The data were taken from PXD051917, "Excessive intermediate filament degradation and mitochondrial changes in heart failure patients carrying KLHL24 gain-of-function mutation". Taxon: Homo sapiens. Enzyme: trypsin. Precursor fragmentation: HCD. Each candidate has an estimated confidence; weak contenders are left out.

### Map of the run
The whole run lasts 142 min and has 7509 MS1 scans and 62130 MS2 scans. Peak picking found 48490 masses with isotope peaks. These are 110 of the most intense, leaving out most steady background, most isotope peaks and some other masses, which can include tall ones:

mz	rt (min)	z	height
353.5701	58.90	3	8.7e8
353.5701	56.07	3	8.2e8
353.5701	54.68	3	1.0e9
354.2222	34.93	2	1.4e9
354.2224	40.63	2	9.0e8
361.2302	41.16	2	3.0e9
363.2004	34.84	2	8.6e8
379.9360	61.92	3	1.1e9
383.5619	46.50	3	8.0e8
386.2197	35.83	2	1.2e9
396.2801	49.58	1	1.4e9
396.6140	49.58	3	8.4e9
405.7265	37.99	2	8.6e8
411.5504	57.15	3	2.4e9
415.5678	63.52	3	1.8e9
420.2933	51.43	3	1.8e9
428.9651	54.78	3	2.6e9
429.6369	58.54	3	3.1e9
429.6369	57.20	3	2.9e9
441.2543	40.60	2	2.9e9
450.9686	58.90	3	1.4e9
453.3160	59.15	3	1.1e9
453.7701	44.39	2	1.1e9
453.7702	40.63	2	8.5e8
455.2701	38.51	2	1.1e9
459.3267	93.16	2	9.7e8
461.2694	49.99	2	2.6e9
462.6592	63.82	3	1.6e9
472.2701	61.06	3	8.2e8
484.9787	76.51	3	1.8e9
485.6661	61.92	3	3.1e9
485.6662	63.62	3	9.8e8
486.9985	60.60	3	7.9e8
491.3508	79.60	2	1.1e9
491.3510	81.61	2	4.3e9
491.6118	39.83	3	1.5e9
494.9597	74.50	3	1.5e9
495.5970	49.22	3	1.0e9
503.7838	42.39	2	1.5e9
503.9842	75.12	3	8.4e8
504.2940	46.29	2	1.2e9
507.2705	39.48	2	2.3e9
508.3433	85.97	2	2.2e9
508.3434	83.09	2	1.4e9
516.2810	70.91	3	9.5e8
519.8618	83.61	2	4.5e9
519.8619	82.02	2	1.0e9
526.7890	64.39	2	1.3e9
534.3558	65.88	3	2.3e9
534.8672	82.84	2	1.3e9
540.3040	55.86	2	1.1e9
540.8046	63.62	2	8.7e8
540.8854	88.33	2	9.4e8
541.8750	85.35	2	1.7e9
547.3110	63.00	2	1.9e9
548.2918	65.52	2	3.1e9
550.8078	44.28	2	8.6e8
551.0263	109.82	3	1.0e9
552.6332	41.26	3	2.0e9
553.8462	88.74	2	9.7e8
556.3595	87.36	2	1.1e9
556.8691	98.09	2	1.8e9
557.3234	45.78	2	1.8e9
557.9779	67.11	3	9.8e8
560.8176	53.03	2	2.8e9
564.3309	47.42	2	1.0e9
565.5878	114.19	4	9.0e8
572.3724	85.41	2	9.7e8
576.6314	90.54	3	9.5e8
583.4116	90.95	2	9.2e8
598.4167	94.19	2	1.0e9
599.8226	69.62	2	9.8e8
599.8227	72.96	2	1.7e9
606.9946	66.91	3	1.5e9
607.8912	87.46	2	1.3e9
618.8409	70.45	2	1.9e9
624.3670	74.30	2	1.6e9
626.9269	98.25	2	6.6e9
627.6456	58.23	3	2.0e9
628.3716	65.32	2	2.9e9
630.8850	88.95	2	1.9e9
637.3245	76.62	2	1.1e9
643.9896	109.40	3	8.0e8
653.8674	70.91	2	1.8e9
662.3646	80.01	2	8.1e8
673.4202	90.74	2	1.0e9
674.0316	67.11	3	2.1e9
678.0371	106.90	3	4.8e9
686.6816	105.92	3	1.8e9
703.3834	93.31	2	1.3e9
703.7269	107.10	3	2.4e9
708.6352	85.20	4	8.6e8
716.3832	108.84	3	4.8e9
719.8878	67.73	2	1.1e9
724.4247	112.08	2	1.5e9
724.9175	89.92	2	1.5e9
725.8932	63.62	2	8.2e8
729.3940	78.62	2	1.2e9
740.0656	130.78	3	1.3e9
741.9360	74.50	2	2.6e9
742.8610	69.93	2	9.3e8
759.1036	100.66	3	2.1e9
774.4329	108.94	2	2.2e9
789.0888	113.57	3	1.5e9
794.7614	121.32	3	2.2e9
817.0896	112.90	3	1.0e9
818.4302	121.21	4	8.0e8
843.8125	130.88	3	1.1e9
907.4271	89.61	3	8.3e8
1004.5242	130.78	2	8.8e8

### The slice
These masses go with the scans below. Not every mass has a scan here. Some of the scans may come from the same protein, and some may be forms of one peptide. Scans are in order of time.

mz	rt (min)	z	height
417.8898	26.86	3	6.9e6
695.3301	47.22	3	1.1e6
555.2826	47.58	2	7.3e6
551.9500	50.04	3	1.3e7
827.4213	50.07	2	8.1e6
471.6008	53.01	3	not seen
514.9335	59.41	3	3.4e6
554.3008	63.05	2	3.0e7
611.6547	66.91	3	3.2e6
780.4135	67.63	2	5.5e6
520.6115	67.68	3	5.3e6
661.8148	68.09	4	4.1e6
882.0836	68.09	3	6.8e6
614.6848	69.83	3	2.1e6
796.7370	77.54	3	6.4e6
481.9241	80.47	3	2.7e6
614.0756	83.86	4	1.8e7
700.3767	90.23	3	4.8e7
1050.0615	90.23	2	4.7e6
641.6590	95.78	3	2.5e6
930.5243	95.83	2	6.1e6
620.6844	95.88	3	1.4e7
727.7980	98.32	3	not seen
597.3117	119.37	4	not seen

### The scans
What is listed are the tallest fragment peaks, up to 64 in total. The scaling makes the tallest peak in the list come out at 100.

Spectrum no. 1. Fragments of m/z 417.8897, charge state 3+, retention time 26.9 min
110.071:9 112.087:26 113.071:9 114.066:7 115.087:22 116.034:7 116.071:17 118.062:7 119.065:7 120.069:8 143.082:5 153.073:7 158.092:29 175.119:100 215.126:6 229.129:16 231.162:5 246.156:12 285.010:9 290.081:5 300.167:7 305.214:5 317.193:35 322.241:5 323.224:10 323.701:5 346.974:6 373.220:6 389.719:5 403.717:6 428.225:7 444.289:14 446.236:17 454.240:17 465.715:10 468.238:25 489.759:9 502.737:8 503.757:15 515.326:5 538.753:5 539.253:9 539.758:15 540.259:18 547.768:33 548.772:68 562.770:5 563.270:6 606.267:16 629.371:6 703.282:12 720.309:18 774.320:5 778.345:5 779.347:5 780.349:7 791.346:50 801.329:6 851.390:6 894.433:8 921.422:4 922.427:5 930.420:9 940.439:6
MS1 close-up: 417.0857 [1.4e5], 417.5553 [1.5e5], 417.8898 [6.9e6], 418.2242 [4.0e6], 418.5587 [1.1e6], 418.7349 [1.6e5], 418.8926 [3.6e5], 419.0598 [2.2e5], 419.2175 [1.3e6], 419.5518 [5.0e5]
Proposed sequence: [TMTpro]-RANC[Carbamidomethyl]EAAR [0.99]
Fragment ions: 175.12 y(1) +R, 246.16 y(2) +A, 317.19 y(3) +A, 446.24 y(4) +E, 606.27 y(5) +C[Carbamidomethyl], 720.31 y(6) +N, 791.35 y(7) +A, 231.16 b(1)²⁺ +[TMTpro]-R, 323.70 b(3)²⁺ +AN, 403.72 b(4)²⁺ +C[Carbamidomethyl], 468.24 b(5)²⁺ +E, 503.76 b(6)²⁺ +A, 158.09 y(1)-NH3, 229.13 y(2)-NH3, 300.17 y(3)-NH3, 428.23 y(4)-H2O, 703.28 y(6)-NH3, 774.32 y(7)-NH3, 515.33 b(2)-NH3, 629.37 b(3)-NH3, 115.09 int(AA-CO), 143.08 int(AA), 290.08 int(C[Carbamidomethyl]E), 112.09 R-NH3 immonium, 305.21 cleaved tag

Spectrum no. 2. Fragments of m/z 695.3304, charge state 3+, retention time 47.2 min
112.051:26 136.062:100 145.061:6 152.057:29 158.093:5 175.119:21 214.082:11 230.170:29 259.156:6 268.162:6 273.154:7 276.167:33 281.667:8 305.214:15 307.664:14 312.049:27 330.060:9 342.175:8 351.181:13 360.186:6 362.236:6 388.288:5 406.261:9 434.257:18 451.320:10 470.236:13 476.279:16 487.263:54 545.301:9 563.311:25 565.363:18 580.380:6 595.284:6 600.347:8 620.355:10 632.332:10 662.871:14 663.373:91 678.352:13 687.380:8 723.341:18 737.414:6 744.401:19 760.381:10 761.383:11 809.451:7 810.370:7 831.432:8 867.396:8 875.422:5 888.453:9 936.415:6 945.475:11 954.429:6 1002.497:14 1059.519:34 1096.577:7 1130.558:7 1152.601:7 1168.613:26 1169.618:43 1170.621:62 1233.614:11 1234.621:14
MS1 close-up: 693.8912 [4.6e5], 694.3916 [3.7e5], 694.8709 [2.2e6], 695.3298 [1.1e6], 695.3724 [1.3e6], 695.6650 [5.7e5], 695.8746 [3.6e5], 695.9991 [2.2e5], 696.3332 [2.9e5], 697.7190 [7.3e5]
Proposed sequence: [TMTpro]-GGGSC[Carbamidomethyl]SGSAGGGGSGSLPSQR [0.99]
Fragment ions: 175.12 y(1) +R, 487.26 y(4) +PSQ, 600.35 y(5) +L, 687.38 y(6) +S, 744.40 y(7) +G, 831.43 y(8) +S, 888.45 y(9) +G, 945.48 y(10) +G, 1002.50 y(11) +G, 1059.52 y(12) +G, 1130.56 y(13) +A, 362.24 b(1) +[TMTpro]-G, 476.28 b(3) +GG, 563.31 b(4) +S, 723.34 b(5) +C[Carbamidomethyl], 810.37 b(6) +S, 867.40 b(7) +G, 954.43 b(8) +S, 158.09 y(1)-NH3, 470.24 y(4)-NH3, 545.30 b(4)-H2O, 936.42 b(8)-H2O, 305.21 cleaved tag

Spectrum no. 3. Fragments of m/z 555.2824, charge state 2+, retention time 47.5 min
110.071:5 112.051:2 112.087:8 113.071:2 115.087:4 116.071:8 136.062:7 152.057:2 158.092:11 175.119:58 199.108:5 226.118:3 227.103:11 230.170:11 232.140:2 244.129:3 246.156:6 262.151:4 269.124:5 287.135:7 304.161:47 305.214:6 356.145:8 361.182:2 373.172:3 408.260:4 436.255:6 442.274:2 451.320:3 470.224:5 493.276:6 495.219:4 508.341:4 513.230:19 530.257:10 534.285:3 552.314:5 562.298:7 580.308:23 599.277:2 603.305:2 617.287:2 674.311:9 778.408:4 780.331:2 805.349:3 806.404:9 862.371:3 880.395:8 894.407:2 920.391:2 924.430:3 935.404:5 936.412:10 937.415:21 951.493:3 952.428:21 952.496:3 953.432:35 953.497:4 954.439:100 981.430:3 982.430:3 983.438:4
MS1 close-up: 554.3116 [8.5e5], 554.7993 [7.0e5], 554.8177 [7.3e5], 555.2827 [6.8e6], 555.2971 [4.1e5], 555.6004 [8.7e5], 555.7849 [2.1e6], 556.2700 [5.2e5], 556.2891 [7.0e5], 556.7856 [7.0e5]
Proposed sequence: [TMTpro]-MGSPEER [0.99]
Fragment ions: 175.12 y(1) +R, 304.16 y(2) +E, 530.26 y(4) +PE, 617.29 y(5) +S, 674.31 y(6) +G, 436.26 b(1) +[TMTpro]-M, 493.28 b(2) +G, 580.31 b(3) +S, 806.40 b(5) +PE, 158.09 y(1)-NH3, 287.14 y(2)-NH3, 513.23 y(4)-NH3, 599.28 y(5)-H2O, 562.30 b(3)-H2O, 408.26 a(1), 552.31 a(3), 778.41 a(5), 356.15 int(PEE), 112.09 R-NH3 immonium, 305.21 cleaved tag

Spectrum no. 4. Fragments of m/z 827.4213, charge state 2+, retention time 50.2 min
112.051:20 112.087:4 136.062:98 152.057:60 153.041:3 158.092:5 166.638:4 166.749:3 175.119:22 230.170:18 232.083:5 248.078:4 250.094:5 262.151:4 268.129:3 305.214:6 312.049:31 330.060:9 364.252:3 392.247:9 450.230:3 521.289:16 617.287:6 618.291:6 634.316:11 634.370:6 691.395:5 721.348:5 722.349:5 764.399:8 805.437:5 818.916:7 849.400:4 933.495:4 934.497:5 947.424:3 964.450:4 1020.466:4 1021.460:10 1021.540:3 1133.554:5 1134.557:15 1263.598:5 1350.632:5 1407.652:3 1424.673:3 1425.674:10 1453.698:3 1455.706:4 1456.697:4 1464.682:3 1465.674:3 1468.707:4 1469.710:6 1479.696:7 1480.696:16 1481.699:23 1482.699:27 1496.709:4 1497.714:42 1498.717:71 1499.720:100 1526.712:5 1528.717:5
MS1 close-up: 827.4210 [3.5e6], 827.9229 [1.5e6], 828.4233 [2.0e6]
Proposed sequence: [TMTpro]-SELGNQSPSTSSR [0.99]
Fragment ions: 175.12 y(1) +R, 262.15 y(2) +S, 450.23 y(4) +TS, 634.32 y(6) +PS, 721.35 y(7) +S, 849.40 y(8) +Q, 1020.47 y(10) +GN, 1133.55 y(11) +L, 392.25 b(1) +[TMTpro]-S, 521.29 b(2) +E, 634.37 b(3) +L, 691.40 b(4) +G, 805.44 b(5) +N, 933.50 b(6) +Q, 158.09 y(1)-NH3, 617.29 y(6)-NH3, 364.25 a(1), 818.92 precursor-NH3²⁺, 112.09 R-NH3 immonium, 305.21 cleaved tag, 934.50 b(6) isotope

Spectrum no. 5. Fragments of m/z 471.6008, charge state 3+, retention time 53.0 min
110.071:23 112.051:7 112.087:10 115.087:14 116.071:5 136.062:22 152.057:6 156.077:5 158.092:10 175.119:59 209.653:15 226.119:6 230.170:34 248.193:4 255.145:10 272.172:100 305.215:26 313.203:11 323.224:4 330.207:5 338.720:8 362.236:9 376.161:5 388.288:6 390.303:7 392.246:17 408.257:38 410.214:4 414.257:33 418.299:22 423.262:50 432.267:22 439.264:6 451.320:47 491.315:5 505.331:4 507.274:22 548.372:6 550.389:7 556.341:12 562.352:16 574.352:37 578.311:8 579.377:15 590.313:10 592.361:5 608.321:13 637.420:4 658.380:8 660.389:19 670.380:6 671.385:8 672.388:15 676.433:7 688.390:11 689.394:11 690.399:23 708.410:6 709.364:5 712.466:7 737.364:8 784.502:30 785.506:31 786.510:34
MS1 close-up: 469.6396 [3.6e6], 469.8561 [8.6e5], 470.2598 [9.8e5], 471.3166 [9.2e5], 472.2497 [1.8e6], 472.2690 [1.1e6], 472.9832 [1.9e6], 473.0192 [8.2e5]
Proposed sequence: [TMTpro]-SDTEPQK[TMTpro] [0.98]
Fragment ions: 451.32 y(1) +K[TMTpro], 579.38 y(2) +Q, 676.43 y(3) +P, 338.72 y(3)²⁺, 392.25 b(1) +[TMTpro]-S, 507.27 b(2) +D, 608.32 b(3) +T, 737.36 b(4) +E, 562.35 y(2)-NH3, 330.21 y(3)-NH3²⁺, 590.31 b(3)-H2O, 709.36 a(4), 305.22 cleaved tag

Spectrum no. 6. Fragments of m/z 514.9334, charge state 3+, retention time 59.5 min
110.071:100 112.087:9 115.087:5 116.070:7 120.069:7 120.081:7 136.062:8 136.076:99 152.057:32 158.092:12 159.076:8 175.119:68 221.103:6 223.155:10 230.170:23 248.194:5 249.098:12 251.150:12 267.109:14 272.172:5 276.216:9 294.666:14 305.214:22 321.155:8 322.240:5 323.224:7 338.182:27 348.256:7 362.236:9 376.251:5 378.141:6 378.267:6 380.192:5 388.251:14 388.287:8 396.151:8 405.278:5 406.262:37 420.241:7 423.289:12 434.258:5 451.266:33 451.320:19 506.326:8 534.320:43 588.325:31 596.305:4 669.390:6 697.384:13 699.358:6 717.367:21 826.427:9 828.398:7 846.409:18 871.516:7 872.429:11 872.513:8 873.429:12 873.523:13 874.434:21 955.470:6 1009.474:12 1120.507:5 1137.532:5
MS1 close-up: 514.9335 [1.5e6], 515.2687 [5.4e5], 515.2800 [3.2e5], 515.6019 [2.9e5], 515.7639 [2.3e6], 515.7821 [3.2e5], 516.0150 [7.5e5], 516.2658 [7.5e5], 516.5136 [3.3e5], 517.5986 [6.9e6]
Proposed sequence: [TMTpro]-TQYEEHIYR [0.99]
Fragment ions: 175.12 y(1) +R, 338.18 y(2) +Y, 451.27 y(3) +I, 588.33 y(4) +H, 294.67 y(4)²⁺, 717.37 y(5) +E, 846.41 y(6) +E, 1009.47 y(7) +Y, 1137.53 y(8) +Q, 406.26 b(1) +[TMTpro]-T, 534.32 b(2) +Q, 697.38 b(3) +Y, 826.43 b(4) +E, 955.47 b(5) +E, 158.09 y(1)-NH3, 321.16 y(2)-NH3, 699.36 y(5)-H2O, 828.40 y(6)-H2O, 1120.51 y(8)-NH3, 378.27 a(1), 506.33 a(2), 669.39 a(3), 223.16 int(HI-CO), 249.10 int(EH-H2O), 251.15 int(HI), 267.11 int(EH), 378.14 int(EEH-H2O), 380.19 int(EHI), 396.15 int(EEH), 110.07 H immonium, 112.09 R-NH3 immonium, 136.08 Y immonium, 305.21 cleaved tag

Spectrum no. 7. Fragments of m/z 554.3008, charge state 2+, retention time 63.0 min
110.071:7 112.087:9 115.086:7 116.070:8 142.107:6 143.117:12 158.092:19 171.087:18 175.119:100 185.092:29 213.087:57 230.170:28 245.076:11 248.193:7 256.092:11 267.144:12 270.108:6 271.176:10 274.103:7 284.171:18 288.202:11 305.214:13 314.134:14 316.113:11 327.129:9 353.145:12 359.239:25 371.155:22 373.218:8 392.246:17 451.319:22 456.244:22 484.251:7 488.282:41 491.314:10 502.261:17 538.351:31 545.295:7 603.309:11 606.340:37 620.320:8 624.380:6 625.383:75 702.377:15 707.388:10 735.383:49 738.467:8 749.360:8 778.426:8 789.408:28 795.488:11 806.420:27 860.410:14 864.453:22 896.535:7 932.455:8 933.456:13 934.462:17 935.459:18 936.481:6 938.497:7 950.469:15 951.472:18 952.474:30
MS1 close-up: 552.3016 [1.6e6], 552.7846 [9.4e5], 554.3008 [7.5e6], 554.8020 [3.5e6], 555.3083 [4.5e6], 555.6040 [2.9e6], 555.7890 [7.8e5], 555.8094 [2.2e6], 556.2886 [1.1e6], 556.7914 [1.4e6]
Proposed sequence: [TMTpro]-DAEEALR [0.55]
Fragment ions: 175.12 y(1) +R, 288.20 y(2) +L, 359.24 y(3) +A, 488.28 y(4) +E, 620.32 b(3) +[TMTpro]-DAE, 749.36 b(4) +E, 158.09 y(1)-NH3, 271.18 y(2)-NH3, 392.25 a(1), 545.30 precursor-H2O²⁺, 112.09 R-NH3 immonium, 305.21 cleaved tag

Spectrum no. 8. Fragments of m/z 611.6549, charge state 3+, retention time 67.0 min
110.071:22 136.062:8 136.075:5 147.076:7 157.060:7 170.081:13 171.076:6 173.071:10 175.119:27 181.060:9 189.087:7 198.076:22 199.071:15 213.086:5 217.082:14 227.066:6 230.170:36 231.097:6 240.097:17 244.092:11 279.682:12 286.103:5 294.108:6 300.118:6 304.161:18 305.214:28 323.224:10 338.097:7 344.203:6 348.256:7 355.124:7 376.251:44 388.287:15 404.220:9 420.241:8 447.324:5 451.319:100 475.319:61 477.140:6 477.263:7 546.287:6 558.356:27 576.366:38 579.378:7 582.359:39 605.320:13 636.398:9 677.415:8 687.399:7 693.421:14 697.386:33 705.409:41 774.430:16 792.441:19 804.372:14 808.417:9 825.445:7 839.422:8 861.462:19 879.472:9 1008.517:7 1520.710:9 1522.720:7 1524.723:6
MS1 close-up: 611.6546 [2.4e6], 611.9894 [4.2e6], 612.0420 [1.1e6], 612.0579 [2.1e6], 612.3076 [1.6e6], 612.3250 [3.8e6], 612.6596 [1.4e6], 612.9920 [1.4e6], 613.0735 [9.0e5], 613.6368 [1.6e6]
Proposed sequence: [TMTpro]-AVTESSEQDMK[TMTpro] [0.99]
Fragment ions: 451.32 y(1) +K[TMTpro], 582.36 y(2) +M, 697.39 y(3) +D, 825.45 y(4) +Q, 376.25 b(1) +[TMTpro]-A, 475.32 b(2) +V, 576.37 b(3) +T, 705.41 b(4) +E, 792.44 b(5) +S, 879.47 b(6) +S, 1008.52 b(7) +E, 808.42 y(4)-NH3, 404.22 y(4)-H2O²⁺, 558.36 b(3)-H2O, 687.40 b(4)-H2O, 774.43 b(5)-H2O, 861.46 b(6)-H2O, 348.26 a(1), 447.32 a(2), 677.42 a(4), 189.09 int(ES-CO), 199.07 int(ES-H2O), 213.09 int(TE-H2O), 217.08 int(ES), 231.10 int(TE), 244.09 int(QD), 305.21 cleaved tag

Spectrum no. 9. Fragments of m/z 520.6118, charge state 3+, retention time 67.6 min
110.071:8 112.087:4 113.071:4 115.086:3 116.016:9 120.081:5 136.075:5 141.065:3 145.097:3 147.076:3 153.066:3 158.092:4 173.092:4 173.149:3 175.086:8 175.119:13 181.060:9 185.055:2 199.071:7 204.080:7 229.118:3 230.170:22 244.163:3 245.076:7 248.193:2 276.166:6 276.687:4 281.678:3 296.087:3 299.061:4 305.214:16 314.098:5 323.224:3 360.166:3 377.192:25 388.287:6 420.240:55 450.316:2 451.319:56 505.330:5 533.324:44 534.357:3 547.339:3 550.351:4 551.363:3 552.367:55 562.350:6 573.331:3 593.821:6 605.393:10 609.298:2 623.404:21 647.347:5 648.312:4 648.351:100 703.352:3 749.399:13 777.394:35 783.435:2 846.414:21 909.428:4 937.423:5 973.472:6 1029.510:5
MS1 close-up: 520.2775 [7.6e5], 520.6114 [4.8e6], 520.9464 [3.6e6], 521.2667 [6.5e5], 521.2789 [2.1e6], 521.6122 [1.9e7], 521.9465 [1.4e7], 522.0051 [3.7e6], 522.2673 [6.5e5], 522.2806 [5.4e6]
Proposed sequence: [TMTpro]-DLDEC[Carbamidomethyl]ATK[TMTpro] [0.99]
Fragment ions: 451.32 y(1) +K[TMTpro], 552.37 y(2) +T, 276.69 y(2)²⁺, 623.40 y(3) +A, 783.44 y(4) +C[Carbamidomethyl], 420.24 b(1) +[TMTpro]-D, 533.32 b(2) +L, 648.35 b(3) +D, 777.39 b(4) +E, 937.42 b(5) +C[Carbamidomethyl], 534.36 y(2)-H2O, 605.39 y(3)-H2O, 505.33 a(2), 749.40 a(4), 909.43 a(5), 145.10 int(AT-CO), 173.09 int(AT), 229.12 int(LD), 245.08 int(DE), 305.21 cleaved tag

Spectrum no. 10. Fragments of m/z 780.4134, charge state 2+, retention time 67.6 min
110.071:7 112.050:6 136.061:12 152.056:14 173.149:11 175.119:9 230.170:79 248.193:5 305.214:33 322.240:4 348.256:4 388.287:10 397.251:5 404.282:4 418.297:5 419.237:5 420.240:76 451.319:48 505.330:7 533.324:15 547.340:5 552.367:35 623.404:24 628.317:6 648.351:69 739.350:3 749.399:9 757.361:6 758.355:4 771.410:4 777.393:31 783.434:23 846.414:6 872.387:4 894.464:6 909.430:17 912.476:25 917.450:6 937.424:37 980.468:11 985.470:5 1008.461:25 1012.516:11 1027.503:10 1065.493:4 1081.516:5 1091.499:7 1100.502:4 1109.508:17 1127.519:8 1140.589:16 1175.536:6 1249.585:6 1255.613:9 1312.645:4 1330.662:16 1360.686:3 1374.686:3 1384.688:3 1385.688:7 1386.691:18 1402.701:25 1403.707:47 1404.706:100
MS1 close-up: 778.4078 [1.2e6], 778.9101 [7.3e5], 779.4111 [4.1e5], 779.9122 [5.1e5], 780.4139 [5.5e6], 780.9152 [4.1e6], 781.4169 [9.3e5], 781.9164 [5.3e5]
The same neutral mass as scan 9, in a different charge state and at about the same time. The peaks in common include scan 9's b(2), b(3), b(4), b(5), y(1), y(2), y(3) and y(4).
Proposed sequence: [TMTpro]-DLDEC[Carbamidomethyl]ATK[TMTpro] [0.99]
Fragment ions: 451.32 y(1) +K[TMTpro], 552.37 y(2) +T, 623.40 y(3) +A, 783.43 y(4) +C[Carbamidomethyl], 912.48 y(5) +E, 1027.50 y(6) +D, 1140.59 y(7) +L, 420.24 b(1) +[TMTpro]-D, 533.32 b(2) +L, 648.35 b(3) +D, 777.39 b(4) +E, 937.42 b(5) +C[Carbamidomethyl], 1008.46 b(6) +A, 1109.51 b(7) +T, 894.46 y(5)-H2O, 1091.50 b(7)-H2O, 505.33 a(2), 749.40 a(4), 909.43 a(5), 980.47 a(6), 1081.52 a(7), 771.41 precursor-H2O²⁺, 305.21 cleaved tag

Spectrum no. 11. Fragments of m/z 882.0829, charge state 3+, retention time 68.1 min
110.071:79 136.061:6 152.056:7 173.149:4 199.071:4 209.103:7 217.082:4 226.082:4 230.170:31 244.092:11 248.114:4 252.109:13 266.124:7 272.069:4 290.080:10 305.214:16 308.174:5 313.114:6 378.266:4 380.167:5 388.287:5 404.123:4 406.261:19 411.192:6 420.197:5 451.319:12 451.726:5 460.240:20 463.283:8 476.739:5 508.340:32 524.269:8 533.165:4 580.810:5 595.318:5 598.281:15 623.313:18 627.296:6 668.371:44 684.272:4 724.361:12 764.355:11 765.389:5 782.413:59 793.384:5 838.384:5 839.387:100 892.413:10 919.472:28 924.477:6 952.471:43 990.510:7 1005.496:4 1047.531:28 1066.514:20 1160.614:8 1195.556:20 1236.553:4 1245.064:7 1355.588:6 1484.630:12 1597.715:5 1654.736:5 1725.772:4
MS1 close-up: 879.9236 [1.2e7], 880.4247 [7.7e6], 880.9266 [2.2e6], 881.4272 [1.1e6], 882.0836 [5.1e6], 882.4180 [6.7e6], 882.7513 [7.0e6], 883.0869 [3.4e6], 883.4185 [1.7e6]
Proposed sequence: [TMTpro]-TGC[Carbamidomethyl]TDINEC[Carbamidomethyl]EIGAHNC[Carbamidomethyl]GK[TMTpro] [0.99]
Fragment ions: 451.32 y(1) +K[TMTpro], 508.34 y(2) +G, 668.37 y(3) +C[Carbamidomethyl], 782.41 y(4) +N, 919.47 y(5) +H, 460.24 y(5)²⁺, 990.51 y(6) +A, 1047.53 y(7) +G, 524.27 y(7)²⁺, 1160.61 y(8) +I, 580.81 y(8)²⁺, 406.26 b(1) +[TMTpro]-T, 463.28 b(2) +G, 623.31 b(3) +C[Carbamidomethyl], 724.36 b(4) +T, 839.39 b(5) +D, 952.47 b(6) +I, 1066.51 b(7) +N, 1195.56 b(8) +E, 1355.59 b(9) +C[Carbamidomethyl], 1484.63 b(10) +E, 1597.72 b(11) +I, 1654.74 b(12) +G, 1725.77 b(13) +A, 765.39 y(4)-NH3, 451.73 y(5)-NH3²⁺, 838.38 y(12)-NH3²⁺, 378.27 a(1), 595.32 a(3), 924.48 a(6), 199.07 int(TD-H2O), 209.10 int(AH), 217.08 int(TD), 226.08 int(NE-H2O), 244.09 int(NE), 252.11 int(HN), 266.12 int(GAH), 272.07 int(EC[Carbamidomethyl]-H2O), 290.08 int(EC[Carbamidomethyl]), 380.17 int(GAHN), 404.12 int(NEC[Carbamidomethyl]), 533.17 int(NEC[Carbamidomethyl]E), 110.07 H immonium, 305.21 cleaved tag

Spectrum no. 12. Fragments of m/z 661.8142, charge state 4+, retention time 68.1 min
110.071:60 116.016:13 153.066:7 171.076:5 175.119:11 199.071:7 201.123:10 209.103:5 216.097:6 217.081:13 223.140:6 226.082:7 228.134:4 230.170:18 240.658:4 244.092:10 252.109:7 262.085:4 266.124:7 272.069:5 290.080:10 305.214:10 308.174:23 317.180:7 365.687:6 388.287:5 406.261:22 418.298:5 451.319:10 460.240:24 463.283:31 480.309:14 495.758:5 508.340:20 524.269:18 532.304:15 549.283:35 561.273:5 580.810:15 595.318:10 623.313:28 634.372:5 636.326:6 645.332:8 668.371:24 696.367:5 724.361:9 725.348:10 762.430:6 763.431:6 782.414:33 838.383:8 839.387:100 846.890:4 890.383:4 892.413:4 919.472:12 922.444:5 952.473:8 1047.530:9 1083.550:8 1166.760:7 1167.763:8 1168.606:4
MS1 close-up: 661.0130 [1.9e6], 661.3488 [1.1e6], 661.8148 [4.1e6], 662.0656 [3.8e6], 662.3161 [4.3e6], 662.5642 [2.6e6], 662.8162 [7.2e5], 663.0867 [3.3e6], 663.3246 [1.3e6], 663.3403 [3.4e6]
The same neutral mass as scan 11, in a different charge state and at about the same time. Shared peaks include scan 11's y(2), y(3), y(4), y(5), y(5)²⁺, y(7), y(7)²⁺ and y(8)²⁺.
Proposed sequence: [TMTpro]-TGC[Carbamidomethyl]TDINEC[Carbamidomethyl]EIGAHNC[Carbamidomethyl]GK[TMTpro] [0.99]
Fragment ions: 451.32 y(1) +K[TMTpro], 508.34 y(2) +G, 668.37 y(3) +C[Carbamidomethyl], 782.41 y(4) +N, 919.47 y(5) +H, 460.24 y(5)²⁺, 495.76 y(6)²⁺ +A, 1047.53 y(7) +G, 524.27 y(7)²⁺, 580.81 y(8)²⁺ +I, 645.33 y(9)²⁺ +E, 725.35 y(10)²⁺ +C[Carbamidomethyl], 846.89 y(12)²⁺ +NE, 406.26 b(1) +[TMTpro]-T, 463.28 b(2) +G, 623.31 b(3) +C[Carbamidomethyl], 724.36 b(4) +T, 839.39 b(5) +D, 952.47 b(6) +I, 636.33 y(9)-H2O²⁺, 838.38 y(12)-NH3²⁺, 595.32 a(3), 696.37 a(4), 199.07 int(TD-H2O), 209.10 int(AH), 216.10 int(NE-CO), 217.08 int(TD), 226.08 int(NE-H2O), 228.13 int(IN), 244.09 int(NE), 252.11 int(HN), 262.09 int(C[Carbamidomethyl]T), 266.12 int(GAH), 272.07 int(EC[Carbamidomethyl]-H2O), 290.08 int(EC[Carbamidomethyl]), 110.07 H immonium, 305.21 cleaved tag

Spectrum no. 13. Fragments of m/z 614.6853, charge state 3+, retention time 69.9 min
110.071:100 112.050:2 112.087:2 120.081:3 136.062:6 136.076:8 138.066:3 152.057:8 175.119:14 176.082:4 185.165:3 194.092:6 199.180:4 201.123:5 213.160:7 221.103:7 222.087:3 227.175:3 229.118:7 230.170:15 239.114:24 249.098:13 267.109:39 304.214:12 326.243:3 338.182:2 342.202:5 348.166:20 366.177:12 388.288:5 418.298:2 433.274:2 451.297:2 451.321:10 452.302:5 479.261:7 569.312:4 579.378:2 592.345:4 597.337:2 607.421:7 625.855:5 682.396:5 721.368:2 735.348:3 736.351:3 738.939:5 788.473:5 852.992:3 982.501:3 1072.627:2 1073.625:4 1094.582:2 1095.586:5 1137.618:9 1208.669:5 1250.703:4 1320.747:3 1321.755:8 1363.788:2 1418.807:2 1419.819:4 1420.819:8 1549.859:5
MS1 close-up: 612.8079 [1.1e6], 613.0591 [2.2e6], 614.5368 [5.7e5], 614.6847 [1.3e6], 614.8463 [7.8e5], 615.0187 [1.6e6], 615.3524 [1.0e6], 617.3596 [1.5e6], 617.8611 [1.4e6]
Proposed sequence: HEVLLISAEQDK[TMTpro]R [0.99]
Fragment ions: 175.12 y(1) +R, 607.42 y(2) +K[TMTpro], 304.21 y(2)²⁺, 1137.62 y(7), 569.31 y(7)²⁺, 1250.70 y(8) +I, 625.86 y(8)²⁺, 1363.79 y(9) +L, 682.40 y(9)²⁺, 738.94 y(10)²⁺ +L, 788.47 y(11)²⁺ +V, 852.99 y(12)²⁺ +E, 267.11 b(2) +HE, 366.18 b(3) +V, 479.26 b(4) +L, 592.35 b(5) +L, 249.10 b(2)-H2O, 348.17 b(3)-H2O, 239.11 a(2), 338.18 a(3), 185.17 int(VL-CO), 199.18 int(LL-CO), 201.12 int(IS), 213.16 int(VL), 227.18 int(LL), 229.12 int(EV), 326.24 int(VLL), 342.20 int(EVL), 110.07 H immonium, 112.09 R-NH3 immonium

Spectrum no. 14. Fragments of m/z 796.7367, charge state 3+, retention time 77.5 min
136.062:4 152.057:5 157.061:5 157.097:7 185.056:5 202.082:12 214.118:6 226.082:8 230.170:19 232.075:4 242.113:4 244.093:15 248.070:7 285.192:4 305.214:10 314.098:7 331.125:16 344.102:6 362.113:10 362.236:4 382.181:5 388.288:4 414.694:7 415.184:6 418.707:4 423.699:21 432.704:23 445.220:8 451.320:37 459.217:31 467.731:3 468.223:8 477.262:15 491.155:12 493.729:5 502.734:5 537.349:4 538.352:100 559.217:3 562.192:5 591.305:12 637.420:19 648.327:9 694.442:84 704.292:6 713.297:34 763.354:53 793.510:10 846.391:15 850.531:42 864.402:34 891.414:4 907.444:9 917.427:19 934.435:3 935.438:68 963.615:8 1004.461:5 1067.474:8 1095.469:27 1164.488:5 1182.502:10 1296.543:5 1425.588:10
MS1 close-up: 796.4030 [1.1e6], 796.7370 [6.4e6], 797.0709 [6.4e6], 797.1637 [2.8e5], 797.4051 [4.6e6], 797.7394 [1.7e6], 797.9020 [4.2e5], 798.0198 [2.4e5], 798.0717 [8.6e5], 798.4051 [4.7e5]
Proposed sequence: [TMTpro]-GDNGDTAC[Carbamidomethyl]SNEIGVGVSK[TMTpro] [0.99]
Fragment ions: 451.32 y(1) +K[TMTpro], 538.35 y(2) +S, 637.42 y(3) +V, 694.44 y(4) +G, 793.51 y(5) +V, 850.53 y(6) +G, 963.62 y(7) +I, 362.24 b(1) +[TMTpro]-G, 477.26 b(2) +D, 591.31 b(3) +N, 648.33 b(4) +G, 763.35 b(5) +D, 864.40 b(6) +T, 935.44 b(7) +A, 1095.47 b(8) +C[Carbamidomethyl], 1182.50 b(9) +S, 1296.54 b(10) +N, 1425.59 b(11) +E, 846.39 b(6)-H2O, 917.43 b(7)-H2O, 1164.49 b(9)-H2O, 907.44 a(7), 1067.47 a(8), 157.10 int(GV), 202.08 int(SN), 214.12 int(GVG), 226.08 int(NE-H2O), 232.08 int(AC[Carbamidomethyl]), 244.09 int(NE), 248.07 int(C[Carbamidomethyl]S), 331.13 int(SNE), 344.10 int(C[Carbamidomethyl]SN-H2O), 362.11 int(C[Carbamidomethyl]SN), 491.16 int(C[Carbamidomethyl]SNE), 305.21 cleaved tag

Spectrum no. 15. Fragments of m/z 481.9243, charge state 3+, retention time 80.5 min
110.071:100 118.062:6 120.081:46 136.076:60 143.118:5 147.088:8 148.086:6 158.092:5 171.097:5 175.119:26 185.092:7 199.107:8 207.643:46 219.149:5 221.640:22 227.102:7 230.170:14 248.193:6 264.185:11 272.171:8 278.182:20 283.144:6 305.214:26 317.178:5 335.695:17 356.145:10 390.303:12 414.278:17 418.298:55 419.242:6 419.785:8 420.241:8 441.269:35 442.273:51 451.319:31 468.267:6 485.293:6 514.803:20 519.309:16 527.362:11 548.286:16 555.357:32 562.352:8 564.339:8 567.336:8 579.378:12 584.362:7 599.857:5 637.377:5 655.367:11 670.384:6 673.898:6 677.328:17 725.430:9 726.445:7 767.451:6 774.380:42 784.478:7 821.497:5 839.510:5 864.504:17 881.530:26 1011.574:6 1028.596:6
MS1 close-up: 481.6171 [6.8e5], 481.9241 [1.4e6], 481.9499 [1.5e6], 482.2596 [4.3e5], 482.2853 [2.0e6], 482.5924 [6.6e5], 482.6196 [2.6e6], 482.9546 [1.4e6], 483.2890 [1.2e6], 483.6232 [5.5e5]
Proposed sequence: [TMTpro]-HLDPEEMIR [0.99]
Fragment ions: 175.12 y(1) +R, 419.24 y(3) +MI, 548.29 y(4) +E, 677.33 y(5) +E, 774.38 y(6) +P, 442.27 b(1) +[TMTpro]-H, 221.64 b(1)²⁺, 555.36 b(2) +L, 278.18 b(2)²⁺, 670.38 b(3) +D, 335.70 b(3)²⁺, 158.09 y(1)-NH3, 414.28 a(1), 527.36 a(2), 356.15 int(PEE), 110.07 H immonium, 305.21 cleaved tag

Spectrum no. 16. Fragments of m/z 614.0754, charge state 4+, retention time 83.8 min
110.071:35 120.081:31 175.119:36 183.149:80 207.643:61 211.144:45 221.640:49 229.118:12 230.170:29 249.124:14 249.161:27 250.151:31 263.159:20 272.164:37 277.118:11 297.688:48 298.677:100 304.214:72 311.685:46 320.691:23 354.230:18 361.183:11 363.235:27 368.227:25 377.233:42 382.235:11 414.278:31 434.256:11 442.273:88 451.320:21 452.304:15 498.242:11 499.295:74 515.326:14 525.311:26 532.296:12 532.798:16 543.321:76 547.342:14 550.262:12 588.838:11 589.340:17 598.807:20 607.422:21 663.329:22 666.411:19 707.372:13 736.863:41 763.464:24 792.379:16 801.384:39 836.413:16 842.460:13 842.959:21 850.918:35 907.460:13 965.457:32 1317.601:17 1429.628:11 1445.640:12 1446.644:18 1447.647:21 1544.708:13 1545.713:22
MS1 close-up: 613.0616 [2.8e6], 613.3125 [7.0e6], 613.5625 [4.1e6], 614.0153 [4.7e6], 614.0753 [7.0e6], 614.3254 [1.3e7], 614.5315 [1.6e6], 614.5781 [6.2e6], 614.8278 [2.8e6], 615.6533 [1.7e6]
Proposed sequence: [TMTpro]-HTPLVEFEEEESDK[TMTpro]R [0.99]
Fragment ions: 175.12 y(1) +R, 607.42 y(2) +K[TMTpro], 304.21 y(2)²⁺, 598.81 y(7)²⁺, 663.33 y(8)²⁺ +E, 736.86 y(9)²⁺ +F, 801.38 y(10)²⁺ +E, 850.92 y(11)²⁺ +V, 907.46 y(12)²⁺ +L, 442.27 b(1) +[TMTpro]-H, 221.64 b(1)²⁺, 543.32 b(2) +T, 272.16 b(2)²⁺, 320.69 b(3)²⁺ +P, 377.23 b(4)²⁺ +L, 792.38 y(10)-H2O²⁺, 525.31 b(2)-H2O, 263.16 b(2)-H2O²⁺, 311.69 b(3)-H2O²⁺, 368.23 b(4)-H2O²⁺, 414.28 a(1), 515.33 a(2), 183.15 int(PL-CO), 211.14 int(PL), 229.12 int(VE), 249.12 int(EF-CO), 277.12 int(EF), 110.07 H immonium, 120.08 F immonium

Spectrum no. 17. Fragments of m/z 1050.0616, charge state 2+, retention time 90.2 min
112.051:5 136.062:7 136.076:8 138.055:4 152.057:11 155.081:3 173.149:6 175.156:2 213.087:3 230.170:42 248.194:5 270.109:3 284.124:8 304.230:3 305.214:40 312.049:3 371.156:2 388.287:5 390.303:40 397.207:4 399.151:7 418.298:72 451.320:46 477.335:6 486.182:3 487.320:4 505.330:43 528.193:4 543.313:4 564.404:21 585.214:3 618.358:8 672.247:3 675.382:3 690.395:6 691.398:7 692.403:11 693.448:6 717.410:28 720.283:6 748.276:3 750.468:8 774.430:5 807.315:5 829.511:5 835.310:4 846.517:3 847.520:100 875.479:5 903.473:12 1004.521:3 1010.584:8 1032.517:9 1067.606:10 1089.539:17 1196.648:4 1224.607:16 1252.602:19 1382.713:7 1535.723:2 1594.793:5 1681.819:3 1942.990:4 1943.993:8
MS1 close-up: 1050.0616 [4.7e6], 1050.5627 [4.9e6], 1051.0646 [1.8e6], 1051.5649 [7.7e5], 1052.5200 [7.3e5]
Proposed sequence: [TMTpro]-ISPDGEEGYPGELK[TMTpro] [0.99]
Fragment ions: 451.32 y(1) +K[TMTpro], 564.40 y(2) +L, 693.45 y(3) +E, 750.47 y(4) +G, 847.52 y(5) +P, 1010.58 y(6) +Y, 1067.61 y(7) +G, 1196.65 y(8) +E, 1382.71 y(10) +GE, 1594.79 y(12) +PD, 1681.82 y(13) +S, 418.30 b(1) +[TMTpro]-I, 505.33 b(2) +S, 717.41 b(4) +PD, 774.43 b(5) +G, 903.47 b(6) +E, 1032.52 b(7) +E, 1089.54 b(8) +G, 1252.60 b(9) +Y, 1535.72 b(12) +PGE, 829.51 y(5)-H2O, 487.32 b(2)-H2O, 390.30 a(1), 477.34 a(2), 875.48 a(6), 1004.52 a(7), 1224.61 a(9), 155.08 int(PG), 213.09 int(PD), 270.11 int(PDG), 284.12 int(PGE), 397.21 int(PGEL), 399.15 int(PDGE), 528.19 int(PDGEE), 585.21 int(PDGEEG), 136.08 Y immonium, 305.21 cleaved tag

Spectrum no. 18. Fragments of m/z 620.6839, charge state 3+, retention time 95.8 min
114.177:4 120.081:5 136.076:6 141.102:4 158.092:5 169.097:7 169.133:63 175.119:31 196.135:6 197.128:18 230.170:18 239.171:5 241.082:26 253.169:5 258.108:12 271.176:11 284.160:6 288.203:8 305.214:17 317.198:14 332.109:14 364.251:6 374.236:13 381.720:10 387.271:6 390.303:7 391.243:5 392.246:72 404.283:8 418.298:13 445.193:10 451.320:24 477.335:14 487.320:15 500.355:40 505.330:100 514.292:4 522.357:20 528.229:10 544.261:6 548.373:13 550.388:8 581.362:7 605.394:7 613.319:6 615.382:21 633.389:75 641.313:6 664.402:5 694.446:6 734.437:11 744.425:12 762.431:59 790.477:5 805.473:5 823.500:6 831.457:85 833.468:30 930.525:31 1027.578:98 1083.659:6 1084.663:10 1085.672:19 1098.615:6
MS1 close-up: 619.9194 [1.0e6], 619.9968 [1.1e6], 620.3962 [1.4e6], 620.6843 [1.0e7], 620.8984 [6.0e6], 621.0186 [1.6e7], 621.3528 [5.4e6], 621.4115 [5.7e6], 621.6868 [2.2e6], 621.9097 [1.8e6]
Proposed sequence: [TMTpro]-SIQEAPVSEDLVIR [0.99]
Fragment ions: 175.12 y(1) +R, 288.20 y(2) +I, 387.27 y(3) +V, 500.36 y(4) +L, 615.38 y(5) +D, 744.43 y(6) +E, 831.46 y(7) +S, 1027.58 y(9) +PV, 514.29 y(9)²⁺, 1098.62 y(10) +A, 392.25 b(1) +[TMTpro]-S, 505.33 b(2) +I, 633.39 b(3) +Q, 762.43 b(4) +E, 833.47 b(5) +A, 930.53 b(6) +P, 158.09 y(1)-NH3, 271.18 y(2)-NH3, 487.32 b(2)-H2O, 364.25 a(1), 477.34 a(2), 605.39 a(3), 734.44 a(4), 805.47 a(5), 141.10 int(AP-CO), 169.10 int(AP), 169.13 int(PV-CO), 197.13 int(PV), 258.11 int(QE), 284.16 int(PVS), 332.11 int(SED), 445.19 int(SEDL), 528.23 int(PVSED), 641.31 int(PVSEDL), 305.21 cleaved tag

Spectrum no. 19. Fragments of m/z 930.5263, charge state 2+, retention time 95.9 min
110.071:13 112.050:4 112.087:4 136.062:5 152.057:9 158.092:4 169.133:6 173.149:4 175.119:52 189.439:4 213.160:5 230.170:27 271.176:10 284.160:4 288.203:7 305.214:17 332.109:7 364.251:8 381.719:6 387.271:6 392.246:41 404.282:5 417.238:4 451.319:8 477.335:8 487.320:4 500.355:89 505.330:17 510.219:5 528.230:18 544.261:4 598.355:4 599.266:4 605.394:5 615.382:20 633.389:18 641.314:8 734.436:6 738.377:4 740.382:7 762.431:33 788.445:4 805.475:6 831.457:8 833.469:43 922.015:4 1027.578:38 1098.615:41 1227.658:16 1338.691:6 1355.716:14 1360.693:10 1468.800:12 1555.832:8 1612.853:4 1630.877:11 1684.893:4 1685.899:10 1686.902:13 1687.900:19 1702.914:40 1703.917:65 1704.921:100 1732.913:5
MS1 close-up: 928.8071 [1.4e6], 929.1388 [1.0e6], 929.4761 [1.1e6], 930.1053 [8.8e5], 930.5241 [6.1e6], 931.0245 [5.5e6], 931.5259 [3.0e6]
The same neutral mass as scan 18, in a different charge state and at about the same time. Shared peaks include scan 18's y(1), y(2), y(3), y(4), y(5), y(7), y(9) and y(10).
Proposed sequence: [TMTpro]-SIQEAPVSEDLVIR [0.99]
Fragment ions: 175.12 y(1) +R, 288.20 y(2) +I, 387.27 y(3) +V, 500.36 y(4) +L, 615.38 y(5) +D, 831.46 y(7) +SE, 1027.58 y(9) +PV, 1098.62 y(10) +A, 1227.66 y(11) +E, 1355.72 y(12) +Q, 1468.80 y(13) +I, 392.25 b(1) +[TMTpro]-S, 505.33 b(2) +I, 633.39 b(3) +Q, 762.43 b(4) +E, 833.47 b(5) +A, 1360.69 b(10), 158.09 y(1)-NH3, 271.18 y(2)-NH3, 598.36 y(5)-NH3, 1338.69 y(12)-NH3, 487.32 b(2)-H2O, 364.25 a(1), 477.34 a(2), 605.39 a(3), 734.44 a(4), 805.48 a(5), 922.02 precursor-NH3²⁺, 213.16 int(LV), 284.16 int(PVS), 332.11 int(SED), 528.23 int(PVSED), 641.31 int(PVSEDL), 112.09 R-NH3 immonium, 305.21 cleaved tag

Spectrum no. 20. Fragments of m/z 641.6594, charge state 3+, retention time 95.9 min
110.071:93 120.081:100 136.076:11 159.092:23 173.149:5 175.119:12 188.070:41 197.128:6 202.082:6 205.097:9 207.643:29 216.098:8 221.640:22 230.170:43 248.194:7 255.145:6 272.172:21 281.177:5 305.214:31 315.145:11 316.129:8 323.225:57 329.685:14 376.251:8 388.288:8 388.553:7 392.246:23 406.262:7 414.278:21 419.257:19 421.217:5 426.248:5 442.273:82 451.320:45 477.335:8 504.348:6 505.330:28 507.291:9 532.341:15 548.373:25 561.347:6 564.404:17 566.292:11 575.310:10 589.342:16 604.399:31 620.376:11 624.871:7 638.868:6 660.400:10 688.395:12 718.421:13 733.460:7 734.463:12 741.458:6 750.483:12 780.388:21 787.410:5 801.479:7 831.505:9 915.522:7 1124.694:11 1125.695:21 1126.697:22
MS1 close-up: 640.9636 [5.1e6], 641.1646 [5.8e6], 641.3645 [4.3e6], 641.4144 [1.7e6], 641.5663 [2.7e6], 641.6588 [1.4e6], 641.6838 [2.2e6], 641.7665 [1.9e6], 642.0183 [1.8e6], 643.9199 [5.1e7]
Proposed sequence: [TMTpro]-TC[Carbamidomethyl]VDINEC[Carbamidomethyl]LLEPR [0.90]
Fragment ions: 175.12 y(1) +R, 272.17 y(2) +P, 787.41 y(6), 406.26 b(1) +[TMTpro]-T, 566.29 b(2) +C[Carbamidomethyl], 780.39 b(4) +VD, 255.15 y(2)-NH3, 305.21 cleaved tag

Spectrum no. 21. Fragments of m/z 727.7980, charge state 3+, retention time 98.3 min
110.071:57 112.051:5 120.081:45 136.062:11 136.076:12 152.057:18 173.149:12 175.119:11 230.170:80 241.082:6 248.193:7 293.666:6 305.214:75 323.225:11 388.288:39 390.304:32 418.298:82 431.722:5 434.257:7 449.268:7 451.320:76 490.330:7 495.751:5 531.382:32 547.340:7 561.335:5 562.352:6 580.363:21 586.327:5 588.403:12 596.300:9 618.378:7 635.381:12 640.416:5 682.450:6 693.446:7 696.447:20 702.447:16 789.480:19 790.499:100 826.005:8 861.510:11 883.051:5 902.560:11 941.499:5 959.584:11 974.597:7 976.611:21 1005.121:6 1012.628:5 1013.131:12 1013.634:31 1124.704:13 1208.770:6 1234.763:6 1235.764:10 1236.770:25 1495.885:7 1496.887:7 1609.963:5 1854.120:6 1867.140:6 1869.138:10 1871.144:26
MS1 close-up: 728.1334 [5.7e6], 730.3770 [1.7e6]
Proposed sequence: [TMTpro]-LIGNSLGK[TMTpro]PLEK[TMTpro] [0.99]
Fragment ions: 451.32 y(1) +K[TMTpro], 580.36 y(2) +E, 693.45 y(3) +L, 790.50 y(4) +P, 640.42 y(6)²⁺ +GK[TMTpro], 826.01 y(10)²⁺, 418.30 b(1) +[TMTpro]-L, 531.38 b(2) +I, 588.40 b(3) +G, 702.45 b(4) +N, 789.48 b(5) +S, 902.56 b(6) +L, 959.58 b(7) +G, 696.45 b(8)²⁺ +K[TMTpro], 562.35 y(2)-H2O, 390.30 a(1), 305.21 cleaved tag

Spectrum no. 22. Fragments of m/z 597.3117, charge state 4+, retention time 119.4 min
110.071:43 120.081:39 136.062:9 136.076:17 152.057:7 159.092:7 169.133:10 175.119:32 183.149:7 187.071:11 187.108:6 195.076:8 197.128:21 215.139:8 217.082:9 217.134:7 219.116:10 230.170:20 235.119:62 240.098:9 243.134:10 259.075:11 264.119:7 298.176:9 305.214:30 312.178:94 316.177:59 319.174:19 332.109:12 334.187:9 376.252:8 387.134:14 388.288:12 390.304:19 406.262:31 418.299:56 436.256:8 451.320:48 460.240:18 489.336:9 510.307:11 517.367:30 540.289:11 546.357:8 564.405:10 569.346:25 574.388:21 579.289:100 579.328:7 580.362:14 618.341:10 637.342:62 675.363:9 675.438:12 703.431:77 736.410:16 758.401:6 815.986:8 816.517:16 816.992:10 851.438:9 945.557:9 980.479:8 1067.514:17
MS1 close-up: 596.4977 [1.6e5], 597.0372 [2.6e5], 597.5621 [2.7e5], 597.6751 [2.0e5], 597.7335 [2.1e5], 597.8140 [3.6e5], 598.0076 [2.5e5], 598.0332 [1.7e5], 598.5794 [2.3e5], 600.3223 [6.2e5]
Proposed sequence: [TMTpro]-IVGELEQM[Oxidation]VSEDVPLDHR [0.99]
Fragment ions: 175.12 y(1) +R, 312.18 y(2) +H, 540.29 y(4) +LD, 637.34 y(5) +P, 319.17 y(5)²⁺, 736.41 y(6) +V, 851.44 y(7) +D, 980.48 y(8) +E, 1067.51 y(9) +S, 418.30 b(1) +[TMTpro]-I, 517.37 b(2) +V, 574.39 b(3) +G, 703.43 b(4) +E, 816.52 b(5) +L, 945.56 b(6) +E, 390.30 a(1), 675.44 a(4), 169.13 int(VP-CO), 187.07 int(GE), 187.11 int(VS), 197.13 int(VP), 215.14 int(EL-CO), 217.08 int(SE), 243.13 int(EL), 332.11 int(SED), 110.07 H immonium, 305.21 cleaved tag

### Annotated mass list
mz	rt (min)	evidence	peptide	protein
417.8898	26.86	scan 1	[TMTpro]-RANC[Carbamidomethyl]EAAR	HDLBP
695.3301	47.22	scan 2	[TMTpro]-GGGSC[Carbamidomethyl]SGSAGGGGSGSLPSQR	CASC3
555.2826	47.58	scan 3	[TMTpro]-MGSPEER	RAB3GAP1
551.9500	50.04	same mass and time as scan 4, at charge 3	[TMTpro]-SELGNQSPSTSSR	TOR1AIP1
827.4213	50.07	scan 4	[TMTpro]-SELGNQSPSTSSR	TOR1AIP1
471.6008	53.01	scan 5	[TMTpro]-SDTEPQK[TMTpro]	EHBP1
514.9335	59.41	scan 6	[TMTpro]-TQYEEHIYR	SIN3A
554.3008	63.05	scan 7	[TMTpro]-DAEEALR (uncertain)	TOR1AIP1, if the peptide is right
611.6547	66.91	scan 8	[TMTpro]-AVTESSEQDMK[TMTpro]	EHBP1
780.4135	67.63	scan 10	[TMTpro]-DLDEC[Carbamidomethyl]ATK[TMTpro]	FBN1
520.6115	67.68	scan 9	[TMTpro]-DLDEC[Carbamidomethyl]ATK[TMTpro]	FBN1
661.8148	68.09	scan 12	[TMTpro]-TGC[Carbamidomethyl]TDINEC[Carbamidomethyl]EIGAHNC[Carbamidomethyl]GK[TMTpro]	FBN1
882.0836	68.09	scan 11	[TMTpro]-TGC[Carbamidomethyl]TDINEC[Carbamidomethyl]EIGAHNC[Carbamidomethyl]GK[TMTpro]	FBN1
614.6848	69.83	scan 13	HEVLLISAEQDK[TMTpro]R	HDLBP
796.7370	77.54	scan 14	[TMTpro]-GDNGDTAC[Carbamidomethyl]SNEIGVGVSK[TMTpro]	FBN1
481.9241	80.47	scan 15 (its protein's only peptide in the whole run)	[TMTpro]-HLDPEEMIR	TCEAL8 (rests on one peptide)
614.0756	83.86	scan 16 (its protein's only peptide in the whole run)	[TMTpro]-HTPLVEFEEEESDK[TMTpro]R	MCCC1 (rests on one peptide)
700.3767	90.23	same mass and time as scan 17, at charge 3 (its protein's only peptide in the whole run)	[TMTpro]-ISPDGEEGYPGELK[TMTpro]	GALM (rests on one peptide)
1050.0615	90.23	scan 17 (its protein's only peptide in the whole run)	[TMTpro]-ISPDGEEGYPGELK[TMTpro]	GALM (rests on one peptide)
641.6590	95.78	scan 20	[TMTpro]-TC[Carbamidomethyl]VDINEC[Carbamidomethyl]LLEPR	FBN1
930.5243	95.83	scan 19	[TMTpro]-SIQEAPVSEDLVIR	TOR1AIP1
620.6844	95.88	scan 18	[TMTpro]-SIQEAPVSEDLVIR	TOR1AIP1
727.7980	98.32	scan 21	[TMTpro]-LIGNSLGK[TMTpro]PLEK[TMTpro]	RAB3GAP1
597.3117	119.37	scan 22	[TMTpro]-IVGELEQM[Oxidation]VSEDVPLDHR	HDLBP

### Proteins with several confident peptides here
- Scans 1, 13 and 22: 3 peptides of Vigilin (HDLBP, Q00341). These scans cover residues 210-222, 633-640 and 1120-1137 of its 1268 residues.
- Scans 3 and 21: 2 peptides of Rab3 GTPase-activating protein catalytic subunit (RAB3GAP1, Q15042). These scans cover residues 39-50 and 917-923 of its 981 residues.
- Scans 4, 18 and 19: 2 peptides of Torsin-1A-interacting protein 1 (TOR1AIP1, Q5JTV8). These scans cover residues 179-192 and 309-321 of its 583 residues. Scan 7 may belong here too.
- Scans 5 and 8: 2 peptides of EH domain-binding protein 1 (EHBP1, Q8NDI1). These scans cover residues 649-655 and 972-982 of its 1231 residues.
- Scans 9, 10, 11, 12, 14 and 20: 4 peptides of Fibrillin-1 (FBN1, P35555). These scans cover residues 1318-1335, 1542-1559, 1970-1982 and 2485-2492 of its 2871 residues.